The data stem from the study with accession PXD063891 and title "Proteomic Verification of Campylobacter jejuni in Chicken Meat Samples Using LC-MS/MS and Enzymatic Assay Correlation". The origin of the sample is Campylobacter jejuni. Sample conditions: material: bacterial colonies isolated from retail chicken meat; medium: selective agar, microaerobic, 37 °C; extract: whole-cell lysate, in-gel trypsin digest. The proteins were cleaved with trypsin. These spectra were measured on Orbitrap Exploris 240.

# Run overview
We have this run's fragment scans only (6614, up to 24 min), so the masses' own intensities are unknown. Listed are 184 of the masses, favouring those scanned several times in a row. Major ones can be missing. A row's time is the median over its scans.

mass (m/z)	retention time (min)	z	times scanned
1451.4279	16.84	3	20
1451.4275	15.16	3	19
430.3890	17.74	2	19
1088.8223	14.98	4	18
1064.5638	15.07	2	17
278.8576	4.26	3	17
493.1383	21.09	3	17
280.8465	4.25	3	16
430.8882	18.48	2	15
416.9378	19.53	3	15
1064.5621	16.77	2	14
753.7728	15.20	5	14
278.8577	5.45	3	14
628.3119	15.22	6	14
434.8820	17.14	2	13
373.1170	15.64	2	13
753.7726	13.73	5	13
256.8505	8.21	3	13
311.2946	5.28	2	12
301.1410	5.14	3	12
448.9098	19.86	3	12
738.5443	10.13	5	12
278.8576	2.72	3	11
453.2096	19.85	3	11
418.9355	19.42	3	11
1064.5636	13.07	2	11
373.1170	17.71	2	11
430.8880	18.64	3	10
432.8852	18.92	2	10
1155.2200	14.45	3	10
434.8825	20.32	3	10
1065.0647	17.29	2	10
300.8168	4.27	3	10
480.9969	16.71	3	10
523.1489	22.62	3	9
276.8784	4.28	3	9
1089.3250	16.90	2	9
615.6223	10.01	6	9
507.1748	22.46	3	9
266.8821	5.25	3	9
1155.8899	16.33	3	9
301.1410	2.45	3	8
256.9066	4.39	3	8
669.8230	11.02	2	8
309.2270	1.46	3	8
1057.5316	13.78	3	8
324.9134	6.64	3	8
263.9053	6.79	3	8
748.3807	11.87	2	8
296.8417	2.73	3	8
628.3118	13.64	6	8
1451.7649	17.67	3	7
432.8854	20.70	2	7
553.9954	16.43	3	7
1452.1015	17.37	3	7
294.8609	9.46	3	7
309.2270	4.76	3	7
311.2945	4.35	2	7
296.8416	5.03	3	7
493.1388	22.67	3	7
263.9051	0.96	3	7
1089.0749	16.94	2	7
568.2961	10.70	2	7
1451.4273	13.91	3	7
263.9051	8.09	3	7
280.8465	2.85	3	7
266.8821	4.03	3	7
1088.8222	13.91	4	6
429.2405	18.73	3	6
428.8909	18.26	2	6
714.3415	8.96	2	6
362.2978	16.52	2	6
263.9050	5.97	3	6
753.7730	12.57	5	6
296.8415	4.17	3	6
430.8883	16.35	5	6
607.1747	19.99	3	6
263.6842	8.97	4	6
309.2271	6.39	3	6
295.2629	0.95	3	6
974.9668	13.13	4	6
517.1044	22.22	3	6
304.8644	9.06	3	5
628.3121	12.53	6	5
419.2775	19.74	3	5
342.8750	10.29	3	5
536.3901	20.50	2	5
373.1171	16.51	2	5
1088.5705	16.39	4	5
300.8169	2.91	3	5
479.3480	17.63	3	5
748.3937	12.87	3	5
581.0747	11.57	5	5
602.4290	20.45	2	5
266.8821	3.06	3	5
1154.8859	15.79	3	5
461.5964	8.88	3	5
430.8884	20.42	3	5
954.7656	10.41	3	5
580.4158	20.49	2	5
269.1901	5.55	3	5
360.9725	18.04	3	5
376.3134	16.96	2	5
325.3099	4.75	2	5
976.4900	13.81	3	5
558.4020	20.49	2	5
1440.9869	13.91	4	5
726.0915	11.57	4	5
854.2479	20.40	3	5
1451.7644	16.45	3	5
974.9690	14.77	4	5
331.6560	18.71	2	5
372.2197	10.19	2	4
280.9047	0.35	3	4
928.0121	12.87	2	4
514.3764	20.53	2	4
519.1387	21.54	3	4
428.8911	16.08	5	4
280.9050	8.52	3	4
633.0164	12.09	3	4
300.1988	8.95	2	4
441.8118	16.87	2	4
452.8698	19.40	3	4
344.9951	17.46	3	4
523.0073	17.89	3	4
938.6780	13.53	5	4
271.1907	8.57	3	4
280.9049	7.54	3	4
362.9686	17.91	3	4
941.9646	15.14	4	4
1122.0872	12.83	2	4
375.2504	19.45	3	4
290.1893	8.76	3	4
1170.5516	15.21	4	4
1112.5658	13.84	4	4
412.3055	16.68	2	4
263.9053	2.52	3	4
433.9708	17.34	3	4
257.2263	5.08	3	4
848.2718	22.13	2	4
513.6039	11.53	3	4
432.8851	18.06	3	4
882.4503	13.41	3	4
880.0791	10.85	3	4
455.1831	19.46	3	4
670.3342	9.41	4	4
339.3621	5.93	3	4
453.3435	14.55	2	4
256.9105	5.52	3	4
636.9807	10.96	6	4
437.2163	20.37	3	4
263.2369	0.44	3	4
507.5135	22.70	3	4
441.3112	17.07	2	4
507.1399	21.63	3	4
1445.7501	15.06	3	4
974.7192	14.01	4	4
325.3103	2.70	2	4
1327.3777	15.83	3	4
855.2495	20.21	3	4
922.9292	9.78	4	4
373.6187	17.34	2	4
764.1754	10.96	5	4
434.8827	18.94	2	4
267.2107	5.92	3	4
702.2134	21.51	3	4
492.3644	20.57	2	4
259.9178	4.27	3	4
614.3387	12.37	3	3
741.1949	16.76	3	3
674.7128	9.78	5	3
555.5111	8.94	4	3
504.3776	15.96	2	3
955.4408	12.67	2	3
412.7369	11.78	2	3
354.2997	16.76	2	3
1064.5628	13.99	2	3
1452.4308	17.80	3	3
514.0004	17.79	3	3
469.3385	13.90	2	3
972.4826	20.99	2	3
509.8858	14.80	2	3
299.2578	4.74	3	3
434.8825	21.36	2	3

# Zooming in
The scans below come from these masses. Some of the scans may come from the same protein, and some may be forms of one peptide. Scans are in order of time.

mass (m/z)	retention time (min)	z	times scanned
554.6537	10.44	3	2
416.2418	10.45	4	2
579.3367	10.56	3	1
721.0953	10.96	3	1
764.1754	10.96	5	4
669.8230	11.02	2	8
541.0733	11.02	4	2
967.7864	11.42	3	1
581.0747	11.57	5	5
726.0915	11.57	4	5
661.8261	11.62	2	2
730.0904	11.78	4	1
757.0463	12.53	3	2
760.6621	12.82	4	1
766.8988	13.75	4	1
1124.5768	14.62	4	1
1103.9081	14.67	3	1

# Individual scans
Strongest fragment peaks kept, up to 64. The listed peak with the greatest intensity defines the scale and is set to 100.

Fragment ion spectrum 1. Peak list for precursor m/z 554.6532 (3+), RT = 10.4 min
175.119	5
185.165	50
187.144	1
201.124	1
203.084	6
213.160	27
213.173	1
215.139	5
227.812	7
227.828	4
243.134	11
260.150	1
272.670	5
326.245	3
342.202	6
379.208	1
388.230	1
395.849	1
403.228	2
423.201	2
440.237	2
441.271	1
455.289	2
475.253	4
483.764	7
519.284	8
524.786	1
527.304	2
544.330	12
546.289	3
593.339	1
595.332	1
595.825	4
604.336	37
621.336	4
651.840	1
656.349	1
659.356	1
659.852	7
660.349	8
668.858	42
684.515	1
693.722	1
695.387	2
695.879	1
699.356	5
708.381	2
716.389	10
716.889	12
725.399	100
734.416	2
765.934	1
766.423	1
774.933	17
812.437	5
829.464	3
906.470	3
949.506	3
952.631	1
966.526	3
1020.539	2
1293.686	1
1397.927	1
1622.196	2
Likeliest peptide: LVLEVAAHLGDNRVR
Match confidence: high, 99%
Ion assignments: 725.399 is y13++, 185.165 is a2+, 668.858 is y12++, 604.336 is y11++, 213.160 is b2+, 774.933 is y14++, 716.889 is y13-NH3++, 544.330 is y4+, 243.134 is internal-LE, 519.284 is y9++, 660.349 is y12-NH3++, 659.852 is y12-H2O++, 483.764 is y8++, 342.202 is internal-VLE, 272.670 is y4++, 215.139 is internal-LE-CO, 699.356 is y6-NH3+, 175.119 is y1+, 812.437 is y7-NH3+, 475.253 is y8-NH3++, 595.825 is y11-NH3++, 829.464 is y7+, 966.526 is y8+, 546.289 is y10-NH3++, 326.245 is b3+, 423.201 is internal-HLGD, 455.289 is b4+, 1020.539 is y9-NH3+, 527.304 is y4-NH3+, 595.332 is y11-H2O++, 766.423 is y14-NH3++, 659.356 is y5+, 379.208 is internal-VAAH, 765.934 is y14-H2O++, 441.271 is internal-VLEV

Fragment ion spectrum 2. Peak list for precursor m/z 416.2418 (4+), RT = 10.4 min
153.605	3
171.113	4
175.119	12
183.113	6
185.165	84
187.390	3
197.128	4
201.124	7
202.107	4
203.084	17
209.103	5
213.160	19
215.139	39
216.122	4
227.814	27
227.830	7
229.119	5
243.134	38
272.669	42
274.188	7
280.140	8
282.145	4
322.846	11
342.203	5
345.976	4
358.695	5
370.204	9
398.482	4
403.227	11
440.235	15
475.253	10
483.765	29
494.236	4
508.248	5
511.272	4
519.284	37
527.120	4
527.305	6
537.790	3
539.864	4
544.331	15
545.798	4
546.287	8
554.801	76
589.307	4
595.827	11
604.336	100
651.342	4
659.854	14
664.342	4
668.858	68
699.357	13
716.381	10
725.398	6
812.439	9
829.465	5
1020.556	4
The same neutral mass as scan 1, in a different charge state and at about the same time. Recurring here: scan 1's y4+, y4++, y7+, y8++, y9++, y11++, y12++ and y13++.
Likeliest peptide: LVLEVAAHLGDNRVR
Match confidence: high, 99%
Ion assignments: 604.336 is y11++, 185.165 is a2+, 554.801 is y10++, 668.858 is y12++, 272.669 is y4++, 215.139 is internal-LE-CO, 243.134 is internal-LE, 519.284 is y9++, 483.765 is y8++, 213.160 is b2+, 544.331 is y4+, 659.854 is y12-H2O++, 699.357 is y6-NH3+, 175.119 is y1+, 595.827 is y11-NH3++, 322.846 is y8+++, 403.227 is y11+++, 475.253 is y8-NH3++, 716.381 is y6+, 370.204 is y10+++, 812.439 is y7-NH3+, 546.287 is y10-NH3++, 280.140 is internal-AAH, 201.124 is internal-EV-CO, 274.188 is y2+, 725.398 is y13++, 527.305 is y4-NH3+, 229.119 is internal-EV, 829.465 is y7+, 342.203 is internal-VLE, 209.103 is internal-AH, 358.695 is y6++, 545.798 is y10-H2O++, 171.113 is internal-VA

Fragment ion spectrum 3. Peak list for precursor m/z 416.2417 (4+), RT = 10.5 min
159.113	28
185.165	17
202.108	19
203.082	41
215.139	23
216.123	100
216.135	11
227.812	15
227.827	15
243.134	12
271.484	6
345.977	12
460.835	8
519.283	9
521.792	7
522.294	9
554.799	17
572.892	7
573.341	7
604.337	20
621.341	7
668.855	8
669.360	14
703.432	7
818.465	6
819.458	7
Same neutral mass as scan 1, in a different charge state and at about the same time. Shared peaks include scan 1's y9++, y11++ and y12++.
Likeliest peptide: LVLEVAAHLGDNRVR
Match confidence: fairly high, 90%
Ion assignments: 604.337 is y11++, 185.165 is a2+, 554.799 is y10++, 519.283 is y9++, 668.855 is y12++

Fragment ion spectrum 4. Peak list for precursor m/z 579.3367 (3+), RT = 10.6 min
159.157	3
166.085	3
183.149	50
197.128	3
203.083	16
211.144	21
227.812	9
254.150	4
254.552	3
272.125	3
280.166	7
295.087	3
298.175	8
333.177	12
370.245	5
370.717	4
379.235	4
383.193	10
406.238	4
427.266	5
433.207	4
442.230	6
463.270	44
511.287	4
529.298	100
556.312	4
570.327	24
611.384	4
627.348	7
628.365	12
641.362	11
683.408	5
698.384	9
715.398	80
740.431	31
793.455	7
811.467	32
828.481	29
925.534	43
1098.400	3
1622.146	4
Likeliest peptide: GLKAEALGAPISVPVGEK
Match confidence: high, 99%
Ion assignments: 529.298 is y5+, 715.398 is y7+, 183.149 is internal-PI-CO, 463.270 is y9++, 925.534 is y9+, 811.467 is b9+, 740.431 is b8+, 828.481 is y8+, 570.327 is b6+, 211.144 is internal-PI, 333.177 is y3+, 628.365 is y6+, 383.193 is internal-PVGE, 298.175 is internal-PIS, 793.455 is b9-H2O+, 280.166 is internal-PIS-H2O, 370.245 is b4+, 683.408 is b7+, 406.238 is b9++, 254.150 is internal-PVG, 511.287 is y5-H2O+, 370.717 is b8++, 272.125 is internal-AEA, 197.128 is internal-VP

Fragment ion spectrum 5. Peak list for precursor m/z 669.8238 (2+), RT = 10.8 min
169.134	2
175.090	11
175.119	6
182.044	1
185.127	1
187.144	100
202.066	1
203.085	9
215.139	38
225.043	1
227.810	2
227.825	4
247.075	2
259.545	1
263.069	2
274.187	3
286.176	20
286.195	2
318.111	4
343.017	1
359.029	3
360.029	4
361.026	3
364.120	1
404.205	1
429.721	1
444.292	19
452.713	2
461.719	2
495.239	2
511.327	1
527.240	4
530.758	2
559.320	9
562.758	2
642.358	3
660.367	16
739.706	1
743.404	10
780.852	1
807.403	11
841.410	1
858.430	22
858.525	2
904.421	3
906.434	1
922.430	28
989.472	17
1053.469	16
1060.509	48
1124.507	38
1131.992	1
Likeliest peptide: TIAMDM[Oxidation]TDGLVR
Match confidence: high, 99%
Ion assignments: 187.144 is a2+, 1060.509 is y10-CH4SO+, 215.139 is b2+, 1124.507 is y10+, 922.430 is y8+, 858.430 is y8-CH4SO+, 286.176 is b3+, 444.292 is y4+, 989.472 is y9-CH4SO+, 660.367 is y6+, 1053.469 is y9+, 175.090 is internal-AM-CO, 807.403 is y7+, 743.404 is y7-CH4SO+, 203.085 is internal-AM, 559.320 is y5+, 175.119 is y1+, 318.111 is internal-AMD, 527.240 is y9++, 904.421 is y8-H2O+, 274.187 is y2+, 642.358 is y6-H2O+, 461.719 is y8++, 495.239 is y9-CH4SO++, 263.069 is internal-DM[Oxidation], 247.075 is internal-MD, 452.713 is y8-H2O++, 530.758 is y10-CH4SO++, 562.758 is y10++, 429.721 is y8-CH4SO++, 364.120 is internal-DM[Oxidation]T, 185.127 is internal-IA, 404.205 is y7++

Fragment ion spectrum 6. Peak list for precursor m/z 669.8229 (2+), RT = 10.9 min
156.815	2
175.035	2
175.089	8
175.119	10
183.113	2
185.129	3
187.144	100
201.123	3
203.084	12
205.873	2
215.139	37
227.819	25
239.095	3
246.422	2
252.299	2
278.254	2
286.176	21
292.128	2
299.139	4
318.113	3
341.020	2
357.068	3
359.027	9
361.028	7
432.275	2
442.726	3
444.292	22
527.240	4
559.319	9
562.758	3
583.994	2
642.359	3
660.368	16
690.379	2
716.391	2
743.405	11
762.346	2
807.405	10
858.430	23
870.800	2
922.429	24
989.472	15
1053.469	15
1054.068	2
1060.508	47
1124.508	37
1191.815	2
The same precursor as scan 5 and at about the same time. Recurring here: that scan's y5+, y6+, y7+, y8+, y9+, y9++, y10+ and y10++.
Likeliest peptide: TIAMDM[Oxidation]TDGLVR
Match confidence: high, 99%
Ion assignments: 187.144 is a2+, 1060.508 is y10-CH4SO+, 215.139 is b2+, 1124.508 is y10+, 922.429 is y8+, 858.430 is y8-CH4SO+, 444.292 is y4+, 286.176 is b3+, 660.368 is y6+, 1053.469 is y9+, 989.472 is y9-CH4SO+, 203.084 is internal-AM, 743.405 is y7-CH4SO+, 175.119 is y1+, 807.405 is y7+, 559.319 is y5+, 175.089 is internal-AM-CO, 527.240 is y9++, 642.359 is y6-H2O+, 318.113 is internal-AMD, 562.758 is y10++, 185.129 is internal-IA

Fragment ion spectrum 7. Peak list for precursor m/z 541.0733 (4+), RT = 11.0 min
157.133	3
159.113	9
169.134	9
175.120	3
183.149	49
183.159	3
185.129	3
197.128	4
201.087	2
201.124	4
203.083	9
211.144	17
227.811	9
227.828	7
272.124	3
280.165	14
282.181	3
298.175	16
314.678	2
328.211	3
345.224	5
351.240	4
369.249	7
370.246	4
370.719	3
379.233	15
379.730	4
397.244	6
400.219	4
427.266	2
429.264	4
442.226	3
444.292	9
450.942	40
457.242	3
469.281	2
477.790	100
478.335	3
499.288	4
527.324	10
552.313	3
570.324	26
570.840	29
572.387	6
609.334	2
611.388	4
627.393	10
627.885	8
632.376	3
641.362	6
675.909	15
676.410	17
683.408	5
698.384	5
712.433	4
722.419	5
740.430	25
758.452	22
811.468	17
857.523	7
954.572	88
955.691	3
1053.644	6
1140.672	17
Against scan 4, this peptide measures about 425.28 Da heavier. Shared peaks include that scan's b4+, b6+, b7+, b8+, b8++ and b9+. Shifted by that mass, divided by the ion's charge: that scan's y3+ to 758.452 (y7+ here), y5+ to 954.572 (y9+ here), y6+ to 1053.644 (y10+ here), y7+ to 1140.672 (y11+ here), y9++ to 675.909 (y13++ here).
Likeliest peptide: GLKAEALGAPISVPVGEKVLGR
Match confidence: high, 99%
Ion assignments: 477.790 is y9++, 954.572 is y9+, 183.149 is internal-PI-CO, 450.942 is y13+++, 570.840 is y11++, 570.324 is b6+, 740.430 is b8+, 758.452 is y7+, 676.410 is y13++ isotope, 1140.672 is y11+, 211.144 is internal-PI, 811.468 is b9+, 298.175 is internal-PIS, 675.909 is y13++, 280.165 is internal-PIS-H2O, 527.324 is y10++, 444.292 is y4+, 169.134 is internal-VP-CO, 857.523 is y8+, 572.387 is y5+, 397.244 is internal-PISV, 1053.644 is y10+, 683.408 is b7+, 722.419 is b8-H2O+, 345.224 is y3+, 499.288 is b5+, 379.730 is y7++, 429.264 is y8++, 370.246 is b4+, 197.128 is internal-VP, 712.433 is a8+, 400.219 is internal-KAEA, 201.124 is internal-IS, 370.719 is b8++, 282.181 is b3-NH3+, 552.313 is b6-H2O+, 272.124 is internal-AEA, 185.129 is internal-AL, 175.120 is y1+, 157.133 is internal-AL-CO, 201.087 is internal-AE, 469.281 is y9-NH3++, 427.266 is y4-NH3+

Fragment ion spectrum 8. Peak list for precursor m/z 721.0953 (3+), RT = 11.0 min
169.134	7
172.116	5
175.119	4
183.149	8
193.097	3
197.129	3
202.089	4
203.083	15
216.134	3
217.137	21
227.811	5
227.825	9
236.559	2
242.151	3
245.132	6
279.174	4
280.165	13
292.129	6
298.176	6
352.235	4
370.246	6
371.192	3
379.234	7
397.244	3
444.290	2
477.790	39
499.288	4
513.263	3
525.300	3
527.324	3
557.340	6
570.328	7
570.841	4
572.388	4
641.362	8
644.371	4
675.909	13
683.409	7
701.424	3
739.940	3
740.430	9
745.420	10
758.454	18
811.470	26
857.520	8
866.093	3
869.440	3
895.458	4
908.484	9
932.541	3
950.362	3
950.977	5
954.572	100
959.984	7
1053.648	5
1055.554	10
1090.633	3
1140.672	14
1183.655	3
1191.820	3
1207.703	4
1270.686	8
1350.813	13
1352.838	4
Same neutral mass as scan 7, in a different charge state and at about the same time. Recurring here: that scan's y8+, y9+, y9++, y10+, y10++, y11+, y11++ and y13++.
Likeliest peptide: GLKAEALGAPISVPVGEKVLGR
Match confidence: high, 99%
Ion assignments: 954.572 is y9+, 477.790 is y9++, 811.470 is b9+, 758.454 is y7+, 1140.672 is y11+, 280.165 is internal-PIS-H2O, 675.909 is y13++, 1350.813 is y13+, 740.430 is b8+, 857.520 is y8+, 570.328 is b6+, 683.409 is b7+, 169.134 is internal-VP-CO, 298.176 is internal-PIS, 370.246 is b4+, 1053.648 is y10+, 570.841 is y11++, 572.388 is y5+, 499.288 is b5+, 175.119 is y1+, 352.235 is b4-H2O+, 1207.703 is b13+, 644.371 is b14-NH3++, 1090.633 is b12-H2O+, 739.940 is y15++, 197.129 is internal-VP, 242.151 is internal-ALG, 371.192 is internal-EALG, 527.324 is y10++, 397.244 is internal-PISV, 701.424 is y6+, 444.290 is y4+

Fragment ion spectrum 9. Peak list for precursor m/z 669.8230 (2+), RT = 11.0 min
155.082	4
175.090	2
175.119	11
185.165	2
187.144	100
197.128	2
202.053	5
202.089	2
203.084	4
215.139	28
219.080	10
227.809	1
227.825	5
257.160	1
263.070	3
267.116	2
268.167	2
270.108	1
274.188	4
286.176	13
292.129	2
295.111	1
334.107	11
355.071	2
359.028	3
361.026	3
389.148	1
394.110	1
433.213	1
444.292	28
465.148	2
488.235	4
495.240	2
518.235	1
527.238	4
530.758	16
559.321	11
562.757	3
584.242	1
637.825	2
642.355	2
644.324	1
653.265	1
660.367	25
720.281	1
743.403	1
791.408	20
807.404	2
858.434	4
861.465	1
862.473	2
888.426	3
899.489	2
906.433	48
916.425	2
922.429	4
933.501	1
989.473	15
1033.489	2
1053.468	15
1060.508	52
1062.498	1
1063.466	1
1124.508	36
The same precursor as scan 6 and at about the same time. A modification may sit on another residue here, which would move the fragments between the two sites. The peaks in common include that scan's y1+, y4+, y5+, y6+, y9+, y9++, y10+ and y10++.
Likeliest peptide: TIAM[Oxidation]DMTDGLVR
Match confidence: high, 99%
Ion assignments: 187.144 is a2+, 1060.508 is y10-CH4SO+, 906.433 is y8+, 1124.508 is y10+, 215.139 is b2+, 444.292 is y4+, 660.367 is y6+, 791.408 is y7+, 530.758 is y10-CH4SO++, 1053.468 is y9+, 989.473 is y9-CH4SO+, 286.176 is b3+, 175.119 is y1+, 559.321 is y5+, 334.107 is internal-AM[Oxidation]D, 219.080 is internal-AM[Oxidation], 527.238 is y9++, 274.188 is y2+, 263.070 is internal-M[Oxidation]D, 888.426 is y8-H2O+, 562.757 is y10++, 495.240 is y9-CH4SO++, 637.825 is precursor-CH4SO++, 642.355 is y6-H2O+, 268.167 is b3-H2O+, 465.148 is internal-AM[Oxidation]DM, 197.128 is b2-H2O+, 518.235 is y9-H2O++, 433.213 is b4+, 394.110 is internal-M[Oxidation]DM, 257.160 is y2-NH3+

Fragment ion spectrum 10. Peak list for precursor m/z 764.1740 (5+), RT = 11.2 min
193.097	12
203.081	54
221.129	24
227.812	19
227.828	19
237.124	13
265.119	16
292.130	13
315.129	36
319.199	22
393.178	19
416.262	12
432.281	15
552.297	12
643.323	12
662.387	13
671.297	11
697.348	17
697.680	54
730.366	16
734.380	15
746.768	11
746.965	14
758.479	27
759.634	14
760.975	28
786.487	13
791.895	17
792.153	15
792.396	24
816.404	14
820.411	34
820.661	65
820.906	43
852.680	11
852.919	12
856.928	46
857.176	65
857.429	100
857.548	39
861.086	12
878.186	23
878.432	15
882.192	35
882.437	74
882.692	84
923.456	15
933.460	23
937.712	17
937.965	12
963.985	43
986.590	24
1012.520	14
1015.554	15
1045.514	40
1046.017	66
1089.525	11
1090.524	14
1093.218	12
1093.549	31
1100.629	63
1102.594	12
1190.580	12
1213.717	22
Likeliest peptide: unassigned

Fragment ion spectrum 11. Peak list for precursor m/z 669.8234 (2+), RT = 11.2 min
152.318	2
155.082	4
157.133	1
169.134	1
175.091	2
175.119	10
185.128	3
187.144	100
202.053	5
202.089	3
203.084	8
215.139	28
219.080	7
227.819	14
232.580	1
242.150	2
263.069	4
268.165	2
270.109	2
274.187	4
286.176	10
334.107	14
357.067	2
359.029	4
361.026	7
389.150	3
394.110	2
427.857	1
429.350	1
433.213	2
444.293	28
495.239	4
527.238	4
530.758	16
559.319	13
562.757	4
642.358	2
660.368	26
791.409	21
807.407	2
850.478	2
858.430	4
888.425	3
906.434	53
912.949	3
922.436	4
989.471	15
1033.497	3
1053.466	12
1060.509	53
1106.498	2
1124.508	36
Same precursor as scan 5 and at about the same time. A modification may sit on another residue here, which would move the fragments between the two sites. Shared peaks include scan 5's y2+, y4+, y5+, y6+, y9+, y9++, y10+ and y10++.
Likeliest peptide: TIAM[Oxidation]DMTDGLVR
Match confidence: high, 99%
Ion assignments: 187.144 is a2+, 1060.509 is y10-CH4SO+, 906.434 is y8+, 1124.508 is y10+, 215.139 is b2+, 444.293 is y4+, 660.368 is y6+, 791.409 is y7+, 530.758 is y10-CH4SO++, 989.471 is y9-CH4SO+, 334.107 is internal-AM[Oxidation]D, 559.319 is y5+, 1053.466 is y9+, 175.119 is y1+, 286.176 is b3+, 219.080 is internal-AM[Oxidation], 562.757 is y10++, 263.069 is internal-M[Oxidation]D, 274.187 is y2+, 495.239 is y9-CH4SO++, 527.238 is y9++, 185.128 is internal-IA, 888.425 is y8-H2O+, 1106.498 is y10-H2O+, 268.165 is b3-H2O+, 394.110 is internal-M[Oxidation]DM, 642.358 is y6-H2O+, 433.213 is b4+, 157.133 is internal-IA-CO

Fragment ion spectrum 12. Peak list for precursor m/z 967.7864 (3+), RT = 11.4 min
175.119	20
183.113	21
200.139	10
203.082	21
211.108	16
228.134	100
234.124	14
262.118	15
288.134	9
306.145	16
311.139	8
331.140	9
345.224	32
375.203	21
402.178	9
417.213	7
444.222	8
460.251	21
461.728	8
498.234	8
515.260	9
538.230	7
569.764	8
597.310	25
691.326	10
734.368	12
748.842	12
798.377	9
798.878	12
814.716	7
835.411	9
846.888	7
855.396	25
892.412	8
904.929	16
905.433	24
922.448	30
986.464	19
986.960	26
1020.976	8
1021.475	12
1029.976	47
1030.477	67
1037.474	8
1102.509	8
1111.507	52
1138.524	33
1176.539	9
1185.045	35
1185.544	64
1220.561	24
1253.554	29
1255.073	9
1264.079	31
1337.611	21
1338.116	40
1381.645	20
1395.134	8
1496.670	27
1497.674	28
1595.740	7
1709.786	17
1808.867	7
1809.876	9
Likeliest peptide: LNFSAFYSYVNVDKDTDSTHHDAVR
Match confidence: high, 99%
Ion assignments: 228.134 is b2+, 1030.477 is y18++ isotope, 1185.544 is y20++ isotope, 1111.507 is y19++, 1029.976 is y18++, 1338.116 is y23++ isotope, 1185.045 is y20++, 1138.524 is y10+, 345.224 is y3+, 1264.079 is y22++, 922.448 is y8+, 1253.554 is y11+, 1497.674 is y13+ isotope, 1496.670 is y13+, 986.960 is y17++ isotope, 855.396 is y15++, 597.310 is y5+, 1220.561 is y21++, 905.433 is y16++ isotope, 1337.611 is y23++, 375.203 is b3+, 460.251 is y4+, 1381.645 is y12+, 175.119 is y1+, 986.464 is y17++, 1709.786 is y15+, 904.929 is y16++, 306.145 is internal-FSA, 211.108 is b2-NH3+, 262.118 is internal-NF, 234.124 is internal-NF-CO, 734.368 is y6+, 748.842 is y13++, 798.878 is y14++ isotope, 1021.475 is y18-H2O++ isotope, 200.139 is a2+, 691.326 is y12++, 288.134 is internal-FSA-H2O, 835.411 is y7+, 798.377 is y14++, 1255.073 is y22-H2O++, 1176.539 is y20-NH3++, 1809.876 is y16+ isotope, 515.260 is b5-H2O+, 1037.474 is y9+, 1102.509 is y19-H2O++, 461.728 is y8++, 1020.976 is y18-H2O++, 569.764 is y10++, 311.139 is internal-FY, 444.222 is b4-H2O+, 1595.740 is y14+, 846.888 is y15-NH3++, 1808.867 is y16+

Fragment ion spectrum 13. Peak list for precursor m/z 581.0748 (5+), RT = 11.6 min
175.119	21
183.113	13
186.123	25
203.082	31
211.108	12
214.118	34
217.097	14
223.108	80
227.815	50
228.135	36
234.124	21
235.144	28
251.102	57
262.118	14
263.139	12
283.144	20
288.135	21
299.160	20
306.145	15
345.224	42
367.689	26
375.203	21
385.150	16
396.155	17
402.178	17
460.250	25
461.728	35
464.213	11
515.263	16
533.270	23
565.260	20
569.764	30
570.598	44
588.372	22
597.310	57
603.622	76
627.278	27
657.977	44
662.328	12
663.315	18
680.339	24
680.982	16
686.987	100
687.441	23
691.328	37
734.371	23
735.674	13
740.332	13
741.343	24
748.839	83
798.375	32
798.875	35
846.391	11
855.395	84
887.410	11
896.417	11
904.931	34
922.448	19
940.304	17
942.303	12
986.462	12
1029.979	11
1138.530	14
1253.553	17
Same neutral mass as scan 12, in a different charge state and at about the same time. Shared peaks include that scan's y11+, y12++, y13++, y14++, y15++, y16++, y17++ and y18++.
Likeliest peptide: LNFSAFYSYVNVDKDTDSTHHDAVR
Match confidence: high, 99%
Ion assignments: 686.987 is y18+++, 855.395 is y15++, 748.839 is y13++, 223.108 is internal-YS-CO, 603.622 is y16+++, 251.102 is internal-YS, 597.310 is y5+, 570.598 is y15+++, 657.977 is y17+++, 345.224 is y3+, 691.328 is y12++, 228.135 is b2+, 461.728 is y8++, 798.875 is y14++ isotope, 214.118 is internal-VN, 904.931 is y16++, 798.375 is y14++, 569.764 is y10++, 235.144 is internal-YV-CO, 627.278 is y11++, 367.689 is y6++, 460.250 is y4+, 186.123 is internal-VN-CO, 741.343 is y19+++, 680.339 is b6+, 734.371 is y6+, 533.270 is b5+, 375.203 is b3+, 234.124 is internal-NF-CO, 175.119 is y1+, 288.135 is internal-FSA-H2O, 299.160 is y5++, 922.448 is y8+, 663.315 is b6-NH3+, 1253.553 is y11+, 515.263 is b5-H2O+, 306.145 is internal-FSA, 262.118 is internal-NF, 1138.530 is y10+, 740.332 is y13-NH3++, 211.108 is b2-NH3+, 662.328 is b6-H2O+, 263.139 is internal-YV, 986.462 is y17++, 1029.979 is y18++, 896.417 is y16-NH3++, 464.213 is internal-SYVN, 846.391 is y15-H2O++

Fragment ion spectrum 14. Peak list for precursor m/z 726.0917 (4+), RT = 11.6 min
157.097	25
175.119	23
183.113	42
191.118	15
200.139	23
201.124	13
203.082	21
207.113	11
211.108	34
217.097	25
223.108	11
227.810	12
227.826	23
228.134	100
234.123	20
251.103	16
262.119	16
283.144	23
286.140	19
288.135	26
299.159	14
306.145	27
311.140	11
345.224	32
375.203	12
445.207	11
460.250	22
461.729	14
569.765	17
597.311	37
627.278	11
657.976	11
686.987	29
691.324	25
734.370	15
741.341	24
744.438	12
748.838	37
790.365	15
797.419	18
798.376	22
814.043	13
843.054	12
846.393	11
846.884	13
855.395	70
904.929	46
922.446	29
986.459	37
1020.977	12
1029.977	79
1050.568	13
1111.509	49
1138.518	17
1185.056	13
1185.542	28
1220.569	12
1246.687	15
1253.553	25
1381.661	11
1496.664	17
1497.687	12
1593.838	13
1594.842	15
The same neutral mass as scan 13, at another charge and at about the same time. Recurring here: scan 13's y14++, y15++, y16++, y17++, y17+++, y18++, y18+++ and y19+++.
Likeliest peptide: LNFSAFYSYVNVDKDTDSTHHDAVR
Match confidence: high, 99%
Ion assignments: 228.134 is b2+, 1029.977 is y18++, 855.395 is y15++, 1111.509 is y19++, 904.929 is y16++, 986.459 is y17++, 748.838 is y13++, 597.311 is y5+, 211.108 is b2-NH3+, 345.224 is y3+, 686.987 is y18+++, 922.446 is y8+, 306.145 is internal-FSA, 288.135 is internal-FSA-H2O, 691.324 is y12++, 1253.553 is y11+, 741.341 is y19+++, 200.139 is a2+, 175.119 is y1+, 283.144 is internal-FY-CO, 798.376 is y14++, 460.250 is y4+, 234.123 is internal-NF-CO, 286.140 is internal-DAV, 1138.518 is y10+, 1496.664 is y13+, 569.765 is y10++, 251.103 is internal-YS, 262.119 is internal-NF, 734.370 is y6+, 790.365 is y20+++, 461.729 is y8++, 299.159 is y5++, 846.884 is y15-NH3++, 814.043 is y21+++, 843.054 is y22+++, 375.203 is b3+, 1220.569 is y21++, 1020.977 is y18-H2O++, 657.976 is y17+++, 846.393 is y15-H2O++, 311.140 is internal-FY, 627.278 is y11++, 445.207 is b4-NH3+, 223.108 is internal-YS-CO

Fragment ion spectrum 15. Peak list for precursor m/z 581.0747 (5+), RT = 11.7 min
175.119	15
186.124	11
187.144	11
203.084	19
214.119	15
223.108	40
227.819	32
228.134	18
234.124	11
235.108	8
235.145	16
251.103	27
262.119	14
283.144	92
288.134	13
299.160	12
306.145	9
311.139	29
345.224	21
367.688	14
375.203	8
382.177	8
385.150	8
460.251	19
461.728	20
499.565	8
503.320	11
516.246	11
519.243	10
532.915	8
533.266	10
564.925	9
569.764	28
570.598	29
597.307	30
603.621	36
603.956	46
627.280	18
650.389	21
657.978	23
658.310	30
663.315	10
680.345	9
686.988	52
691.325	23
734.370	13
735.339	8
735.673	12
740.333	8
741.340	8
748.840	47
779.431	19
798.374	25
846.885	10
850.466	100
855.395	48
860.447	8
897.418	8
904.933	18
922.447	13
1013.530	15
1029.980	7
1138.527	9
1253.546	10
The same neutral mass as scan 12, in a different charge state and at about the same time. Recurring here: scan 12's y10++, y11+, y12++, y13++, y14++, y15++, y16++ and y18++.
Likeliest peptide: LNFSAFYSYVNVDKDTDSTHHDAVR
Match confidence: high, 99%
Ion assignments: 283.144 is internal-FY-CO, 686.988 is y18+++, 855.395 is y15++, 748.840 is y13++, 603.956 is y16+++ isotope, 223.108 is internal-YS-CO, 603.621 is y16+++, 597.307 is y5+, 658.310 is y17+++ isotope, 570.598 is y15+++, 311.139 is internal-FY, 569.764 is y10++, 251.103 is internal-YS, 798.374 is y14++, 691.325 is y12++, 657.978 is y17+++, 345.224 is y3+, 461.728 is y8++, 460.251 is y4+, 904.933 is y16++, 228.134 is b2+, 627.280 is y11++, 175.119 is y1+, 214.119 is internal-VN, 367.688 is y6++, 262.119 is internal-NF, 734.370 is y6+, 922.447 is y8+, 288.134 is internal-FSA-H2O, 299.160 is y5++, 516.246 is b5-NH3+, 234.124 is internal-NF-CO, 186.124 is internal-VN-CO, 1253.546 is y11+, 846.885 is y15-NH3++, 533.266 is b5+, 663.315 is b6-NH3+, 519.243 is y9++, 680.345 is b6+, 306.145 is internal-FSA, 1138.527 is y10+, 235.108 is internal-FS, 499.565 is y13+++, 741.340 is y19+++, 740.333 is y13-NH3++, 382.177 is internal-AFY, 375.203 is b3+, 1029.980 is y18++

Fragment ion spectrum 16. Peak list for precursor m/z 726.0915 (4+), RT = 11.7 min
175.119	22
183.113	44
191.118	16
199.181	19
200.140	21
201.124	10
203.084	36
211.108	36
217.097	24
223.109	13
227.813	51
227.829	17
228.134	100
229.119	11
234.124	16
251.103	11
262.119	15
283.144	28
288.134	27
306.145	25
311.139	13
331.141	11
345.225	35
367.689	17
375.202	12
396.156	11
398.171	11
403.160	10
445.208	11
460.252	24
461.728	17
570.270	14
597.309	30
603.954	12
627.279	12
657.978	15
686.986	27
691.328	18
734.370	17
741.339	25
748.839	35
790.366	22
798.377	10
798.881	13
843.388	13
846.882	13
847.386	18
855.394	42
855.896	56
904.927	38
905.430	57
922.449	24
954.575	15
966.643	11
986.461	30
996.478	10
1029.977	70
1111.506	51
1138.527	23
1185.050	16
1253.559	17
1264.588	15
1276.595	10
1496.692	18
Same neutral mass as scan 15, at another charge and at about the same time. Shared peaks include scan 15's y13++, y14++, y15++, y16++, y17+++, y18++, y18+++ and y19+++.
Likeliest peptide: LNFSAFYSYVNVDKDTDSTHHDAVR
Match confidence: high, 99%
Ion assignments: 228.134 is b2+, 1029.977 is y18++, 905.430 is y8-NH3+, 855.896 is y15++ isotope, 1111.506 is y19++, 855.394 is y15++, 904.927 is y16++, 211.108 is b2-NH3+, 748.839 is y13++, 345.225 is y3+, 986.461 is y17++, 597.309 is y5+, 283.144 is internal-FY-CO, 288.134 is internal-FSA-H2O, 686.986 is y18+++, 306.145 is internal-FSA, 741.339 is y19+++, 922.449 is y8+, 460.252 is y4+, 1138.527 is y10+, 790.366 is y20+++, 175.119 is y1+, 200.140 is a2+, 691.328 is y12++, 847.386 is y15-NH3++ isotope, 461.728 is y8++, 734.370 is y6+, 367.689 is y6++, 1253.559 is y11+, 1185.050 is y20++, 234.124 is internal-NF-CO, 262.119 is internal-NF, 657.978 is y17+++, 798.881 is y14++ isotope, 311.139 is internal-FY, 846.882 is y15-NH3++, 223.109 is internal-YS-CO, 375.202 is b3+, 627.279 is y11++, 445.208 is b4-NH3+, 251.103 is internal-YS, 398.171 is internal-FYS, 798.377 is y14++

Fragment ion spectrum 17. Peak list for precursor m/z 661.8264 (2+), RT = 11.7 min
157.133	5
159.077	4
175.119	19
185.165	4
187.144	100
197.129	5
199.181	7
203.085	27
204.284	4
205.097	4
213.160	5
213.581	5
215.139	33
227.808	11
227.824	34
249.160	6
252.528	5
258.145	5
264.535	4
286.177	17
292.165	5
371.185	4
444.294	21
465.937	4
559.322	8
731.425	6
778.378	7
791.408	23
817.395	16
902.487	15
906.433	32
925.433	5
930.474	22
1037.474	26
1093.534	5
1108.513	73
Relative to scan 6, the neutral mass is about 15.99 Da lighter. Shared peaks include scan 6's b2+, b3+, y1+, y4+ and y5+. Moved by the same mass: scan 6's y7+ to 791.408, y8+ to 906.433, y9+ to 1037.474, y10+ to 1108.513.
Likeliest peptide: TIAMDMTDGLVR
Match confidence: high, 99%
Ion assignments: 187.144 is a2+, 1108.513 is y10+, 215.139 is b2+, 906.433 is y8+, 203.085 is internal-AM, 1037.474 is y9+, 791.408 is y7+, 444.294 is y4+, 175.119 is y1+, 286.177 is b3+, 559.322 is y5+, 197.129 is b2-H2O+, 213.160 is internal-LV, 185.165 is internal-LV-CO

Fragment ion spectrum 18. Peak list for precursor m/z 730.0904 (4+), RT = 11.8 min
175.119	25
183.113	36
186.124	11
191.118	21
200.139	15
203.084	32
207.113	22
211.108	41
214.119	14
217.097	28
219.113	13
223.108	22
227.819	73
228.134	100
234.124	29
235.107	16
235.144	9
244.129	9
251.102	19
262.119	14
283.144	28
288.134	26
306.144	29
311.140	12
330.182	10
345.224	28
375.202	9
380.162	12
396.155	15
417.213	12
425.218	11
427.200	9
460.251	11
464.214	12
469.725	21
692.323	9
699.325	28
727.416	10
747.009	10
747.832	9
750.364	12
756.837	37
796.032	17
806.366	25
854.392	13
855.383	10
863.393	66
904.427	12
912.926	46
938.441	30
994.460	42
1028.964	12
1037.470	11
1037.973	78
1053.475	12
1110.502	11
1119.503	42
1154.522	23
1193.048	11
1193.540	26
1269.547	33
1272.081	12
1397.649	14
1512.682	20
Likeliest peptide: LNFSAFYSYVNVDKDTDSTH[Oxidation]HDAVR
Match confidence: very low, 35%
Competing matches: LNFSAFYSYVNVDKDTDSTHH[Oxidation]DAVR, very low, 35%
The fragments leave the site open.
Ion assignments (best match): 228.134 is b2+, 1037.973 is y18++, 863.393 is y15++, 912.926 is y16++, 1119.503 is y19++, 994.460 is y17++, 211.108 is b2-NH3+, 756.837 is y13++, 1269.547 is y11+, 938.441 is y8+, 234.124 is internal-NF-CO, 306.144 is internal-FSA, 217.097 is internal-FS-H2O, 699.325 is y12++, 283.144 is internal-FY-CO, 345.224 is y3+, 288.134 is internal-FSA-H2O, 1193.540 is y20++ isotope, 175.119 is y1+, 806.366 is y14++, 1154.522 is y10+, 223.108 is internal-YS-CO, 207.113 is internal-FS-CO, 191.118 is internal-AF-CO, 469.725 is y8++, 1512.682 is y13+, 251.102 is internal-YS, 235.107 is internal-FS, 200.139 is a2+, 214.119 is internal-VN, 262.119 is internal-NF, 1397.649 is y12+, 219.113 is internal-AF, 854.392 is y15-H2O++, 750.364 is y6+, 311.140 is internal-FY, 1053.475 is y9+, 1272.081 is y22++, 1028.964 is y18-H2O++, 464.214 is internal-SYVN, 1193.048 is y20++, 186.124 is internal-VN-CO, 1110.502 is y19-H2O++, 460.251 is y4+, 747.832 is y13-H2O++, 244.129 is internal-DK, 692.323 is y18+++, 375.202 is b3+

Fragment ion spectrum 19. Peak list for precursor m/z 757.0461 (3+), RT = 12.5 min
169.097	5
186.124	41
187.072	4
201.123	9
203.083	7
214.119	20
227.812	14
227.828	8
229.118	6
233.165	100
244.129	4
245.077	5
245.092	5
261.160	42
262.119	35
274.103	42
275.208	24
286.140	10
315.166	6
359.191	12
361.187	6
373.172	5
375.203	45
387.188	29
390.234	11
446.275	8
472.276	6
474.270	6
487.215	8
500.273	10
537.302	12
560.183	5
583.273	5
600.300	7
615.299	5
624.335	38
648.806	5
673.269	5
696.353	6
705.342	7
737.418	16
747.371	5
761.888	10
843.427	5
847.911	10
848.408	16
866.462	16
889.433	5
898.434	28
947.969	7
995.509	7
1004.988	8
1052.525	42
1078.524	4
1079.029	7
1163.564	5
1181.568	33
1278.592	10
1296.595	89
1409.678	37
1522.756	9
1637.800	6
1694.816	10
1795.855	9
Likeliest peptide: IFNVTGDLIDEGEEISFDKK
Match confidence: high, 99%
Ion assignments: 233.165 is a2+, 1296.595 is y11+, 375.203 is b3+, 1052.525 is y9+, 261.160 is b2+, 274.103 is internal-TGD, 186.124 is internal-NV-CO, 624.335 is y5+, 1409.678 is y12+, 262.119 is internal-FN, 1181.568 is y10+, 387.188 is internal-TGDL, 898.434 is y16++, 275.208 is y2+, 214.119 is internal-NV, 737.418 is y6+, 866.462 is y7+, 848.408 is y15++ isotope, 537.302 is y4+, 390.234 is y3+, 847.911 is y15++, 1278.592 is y11-H2O+, 286.140 is internal-GDL, 761.888 is y13++, 1694.816 is y15+, 1795.855 is y16+, 201.123 is internal-VT, 1522.756 is y13+, 446.275 is a4+, 1004.988 is y18++, 995.509 is y8+, 947.969 is y17++, 705.342 is y12++, 1079.029 is y19++ isotope, 229.118 is internal-DL, 361.187 is internal-FNV, 1637.800 is y14+, 474.270 is b4+, 315.166 is internal-NVT, 1163.564 is y10-H2O+, 373.172 is internal-VTGD, 843.427 is b8-NH3+, 889.433 is y16-H2O++, 245.077 is internal-DE, 747.371 is b7+, 648.806 is y11++, 244.129 is internal-DK, 1078.524 is y19++, 187.072 is internal-EG

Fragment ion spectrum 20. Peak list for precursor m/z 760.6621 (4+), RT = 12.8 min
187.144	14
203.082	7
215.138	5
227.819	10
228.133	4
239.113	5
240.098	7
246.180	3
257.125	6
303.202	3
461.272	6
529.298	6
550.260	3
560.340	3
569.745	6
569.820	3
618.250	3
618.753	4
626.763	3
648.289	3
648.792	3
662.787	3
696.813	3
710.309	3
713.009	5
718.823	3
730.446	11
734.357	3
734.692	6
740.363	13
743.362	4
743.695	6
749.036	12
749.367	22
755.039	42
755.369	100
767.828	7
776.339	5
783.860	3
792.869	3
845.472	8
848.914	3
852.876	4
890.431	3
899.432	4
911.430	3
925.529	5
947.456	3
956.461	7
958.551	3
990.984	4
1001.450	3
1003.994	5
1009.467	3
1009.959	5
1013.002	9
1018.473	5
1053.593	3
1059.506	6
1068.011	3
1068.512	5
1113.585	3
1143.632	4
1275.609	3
Likeliest peptide: TIAMDMTDGLVRGLKAEALGAPISVPVGEK
Match confidence: low, 50%
Ion assignments: 187.144 is a2+, 529.298 is y5+, 925.529 is y9+, 215.138 is b2+, 1053.593 is y11+

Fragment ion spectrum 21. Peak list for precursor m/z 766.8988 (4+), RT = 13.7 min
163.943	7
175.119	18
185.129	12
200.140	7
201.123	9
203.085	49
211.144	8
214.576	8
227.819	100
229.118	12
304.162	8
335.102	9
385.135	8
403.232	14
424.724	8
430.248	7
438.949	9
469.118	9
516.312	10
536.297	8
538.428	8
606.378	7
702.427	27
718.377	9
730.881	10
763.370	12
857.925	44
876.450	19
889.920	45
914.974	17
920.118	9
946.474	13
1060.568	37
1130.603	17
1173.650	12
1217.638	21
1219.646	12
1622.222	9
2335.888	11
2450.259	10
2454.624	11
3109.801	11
Likeliest peptide: YKDLQDIIAILGM[Oxidation]DELSEEDKLIVER
Match confidence: fairly high, 90%
Ion assignments: 889.920 is y15++, 857.925 is y15-CH4SO++, 1060.568 is b9+, 1217.638 is y10+, 876.450 is b7+, 175.119 is y1+, 1130.603 is y9+, 403.232 is y3+, 946.474 is y16++, 1173.650 is b10+, 763.370 is b6+, 516.312 is y4+, 304.162 is y2+

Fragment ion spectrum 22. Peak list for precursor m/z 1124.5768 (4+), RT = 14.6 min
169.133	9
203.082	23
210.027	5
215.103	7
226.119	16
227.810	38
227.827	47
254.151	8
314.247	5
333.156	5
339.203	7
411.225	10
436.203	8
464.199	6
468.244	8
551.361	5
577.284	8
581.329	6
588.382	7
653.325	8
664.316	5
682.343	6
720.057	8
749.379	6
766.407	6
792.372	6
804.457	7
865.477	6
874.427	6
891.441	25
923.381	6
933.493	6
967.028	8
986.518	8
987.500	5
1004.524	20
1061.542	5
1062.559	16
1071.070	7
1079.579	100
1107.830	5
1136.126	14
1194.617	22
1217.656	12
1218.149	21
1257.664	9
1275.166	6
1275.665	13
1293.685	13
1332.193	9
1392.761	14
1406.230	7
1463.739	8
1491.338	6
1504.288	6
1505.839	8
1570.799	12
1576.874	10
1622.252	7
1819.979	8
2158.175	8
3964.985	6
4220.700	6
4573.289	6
Likeliest peptide: MQGFISQVLGPVVDVDFNDYLPQINEAIVVNFESEGKKQK
Match confidence: high, 99%
Ion assignments: 1079.579 is y19++, 891.441 is b8+, 1194.617 is y10+, 1218.149 is y21++ isotope, 1004.524 is b9+, 1062.559 is y9-H2O+, 226.119 is internal-PQ, 1136.126 is y20++, 1392.761 is y12+, 1275.665 is y11-H2O+, 1293.685 is y11+, 1217.656 is y21++, 1576.874 is y14+, 411.225 is internal-PVVD, 1332.193 is y23++, 1257.664 is b12+, 436.203 is a4+, 1505.839 is y13+, 2158.175 is y19+, 967.028 is y17++, 254.151 is internal-GPV, 577.284 is b5+, 720.057 is y19+++, 653.325 is internal-PQINEA, 986.518 is b9-H2O+, 1819.979 is y16+, 804.457 is y7+, 215.103 is internal-VD, 339.203 is internal-LPQ, 588.382 is y5+, 1071.070 is y19-NH3++, 792.372 is b7+, 1275.166 is y22++, 3964.985 is b36+, 464.199 is b4+, 874.427 is b8-NH3+, 933.493 is y8+, 987.500 is b9-NH3+, 333.156 is internal-QGF, 1061.542 is b10+, 664.316 is b6+

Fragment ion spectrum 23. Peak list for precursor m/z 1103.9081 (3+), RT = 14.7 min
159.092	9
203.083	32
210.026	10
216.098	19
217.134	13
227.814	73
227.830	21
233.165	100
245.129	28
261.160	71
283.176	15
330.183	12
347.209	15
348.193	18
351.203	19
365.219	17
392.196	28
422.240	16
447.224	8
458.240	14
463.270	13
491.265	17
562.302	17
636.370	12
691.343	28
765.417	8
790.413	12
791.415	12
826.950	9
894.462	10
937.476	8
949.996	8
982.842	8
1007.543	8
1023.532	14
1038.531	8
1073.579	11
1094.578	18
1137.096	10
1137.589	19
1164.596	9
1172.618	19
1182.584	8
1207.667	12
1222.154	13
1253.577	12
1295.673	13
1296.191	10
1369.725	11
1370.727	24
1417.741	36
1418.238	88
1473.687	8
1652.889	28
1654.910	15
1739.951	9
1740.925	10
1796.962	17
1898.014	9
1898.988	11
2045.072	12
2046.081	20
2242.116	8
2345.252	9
Likeliest peptide: FLSQPFFVAEVFTGSPGKYISLEETIAGFK
Match confidence: high, 99%
Ion assignments: 233.165 is a2+, 1418.238 is y26++ isotope, 261.160 is b2+, 1417.741 is y26++, 691.343 is internal-PFFVAE, 392.196 is internal-PFF, 1652.889 is y15+, 245.129 is internal-PF, 1370.727 is y12+, 2046.081 is y19+ isotope, 216.098 is internal-SQ, 351.203 is y3+, 1172.618 is y22++, 1137.589 is y21++ isotope, 1094.578 is y10+, 348.193 is b3+, 562.302 is internal-PFFVA, 491.265 is internal-PFFV, 1796.962 is y17+, 422.240 is y4+, 283.176 is internal-PGK, 458.240 is b4-H2O+, 1222.154 is y23++, 1295.673 is y24++, 217.134 is internal-PF-CO, 330.183 is b3-H2O+, 2045.072 is y19+, 636.370 is y6+, 1207.667 is y11+, 894.462 is y8+, 1137.096 is y21++, 1898.014 is y18+, 1739.951 is y16+, 826.950 is y15++, 1007.543 is y9+, 765.417 is y7+, 447.224 is internal-FVAE

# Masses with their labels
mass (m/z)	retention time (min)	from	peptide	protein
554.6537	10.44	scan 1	LVLEVAAHLGDNRVR	atpD
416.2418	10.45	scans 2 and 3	LVLEVAAHLGDNRVR	atpD
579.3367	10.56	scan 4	GLKAEALGAPISVPVGEK	atpD
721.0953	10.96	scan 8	GLKAEALGAPISVPVGEKVLGR	atpD
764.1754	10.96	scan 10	unknown	-
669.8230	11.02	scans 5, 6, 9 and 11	TIAMDM[Oxidation]TDGLVR	atpD
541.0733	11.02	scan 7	GLKAEALGAPISVPVGEKVLGR	atpD
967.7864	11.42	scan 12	LNFSAFYSYVNVDKDTDSTHHDAVR	cmp
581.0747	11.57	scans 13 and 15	LNFSAFYSYVNVDKDTDSTHHDAVR	cmp
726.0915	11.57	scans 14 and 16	LNFSAFYSYVNVDKDTDSTHHDAVR	cmp
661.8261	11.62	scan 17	TIAMDMTDGLVR	atpD
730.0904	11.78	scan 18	LNFSAFYSYVNVDKDTDSTH[Oxidation]HDAVR (only a guess)	cmp, if the peptide is right
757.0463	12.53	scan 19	IFNVTGDLIDEGEEISFDKK	atpD
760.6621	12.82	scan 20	TIAMDMTDGLVRGLKAEALGAPISVPVGEK (uncertain)	atpD, if the peptide is right
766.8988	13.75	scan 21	YKDLQDIIAILGM[Oxidation]DELSEEDKLIVER	a variant or close relative of atpD
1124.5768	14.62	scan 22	MQGFISQVLGPVVDVDFNDYLPQINEAIVVNFESEGKKQK	a variant or close relative of atpD
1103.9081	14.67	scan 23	FLSQPFFVAEVFTGSPGKYISLEETIAGFK	a variant or close relative of atpD

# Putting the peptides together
- Scans 1, 2, 3, 4, 5, 6, 7, 8, 9, 11, 17, 19, 21, 22 and 23: 8 peptides of ATP synthase subunit beta (atpD, Q0PC30) or of its close relatives. Scan 20 may belong here too.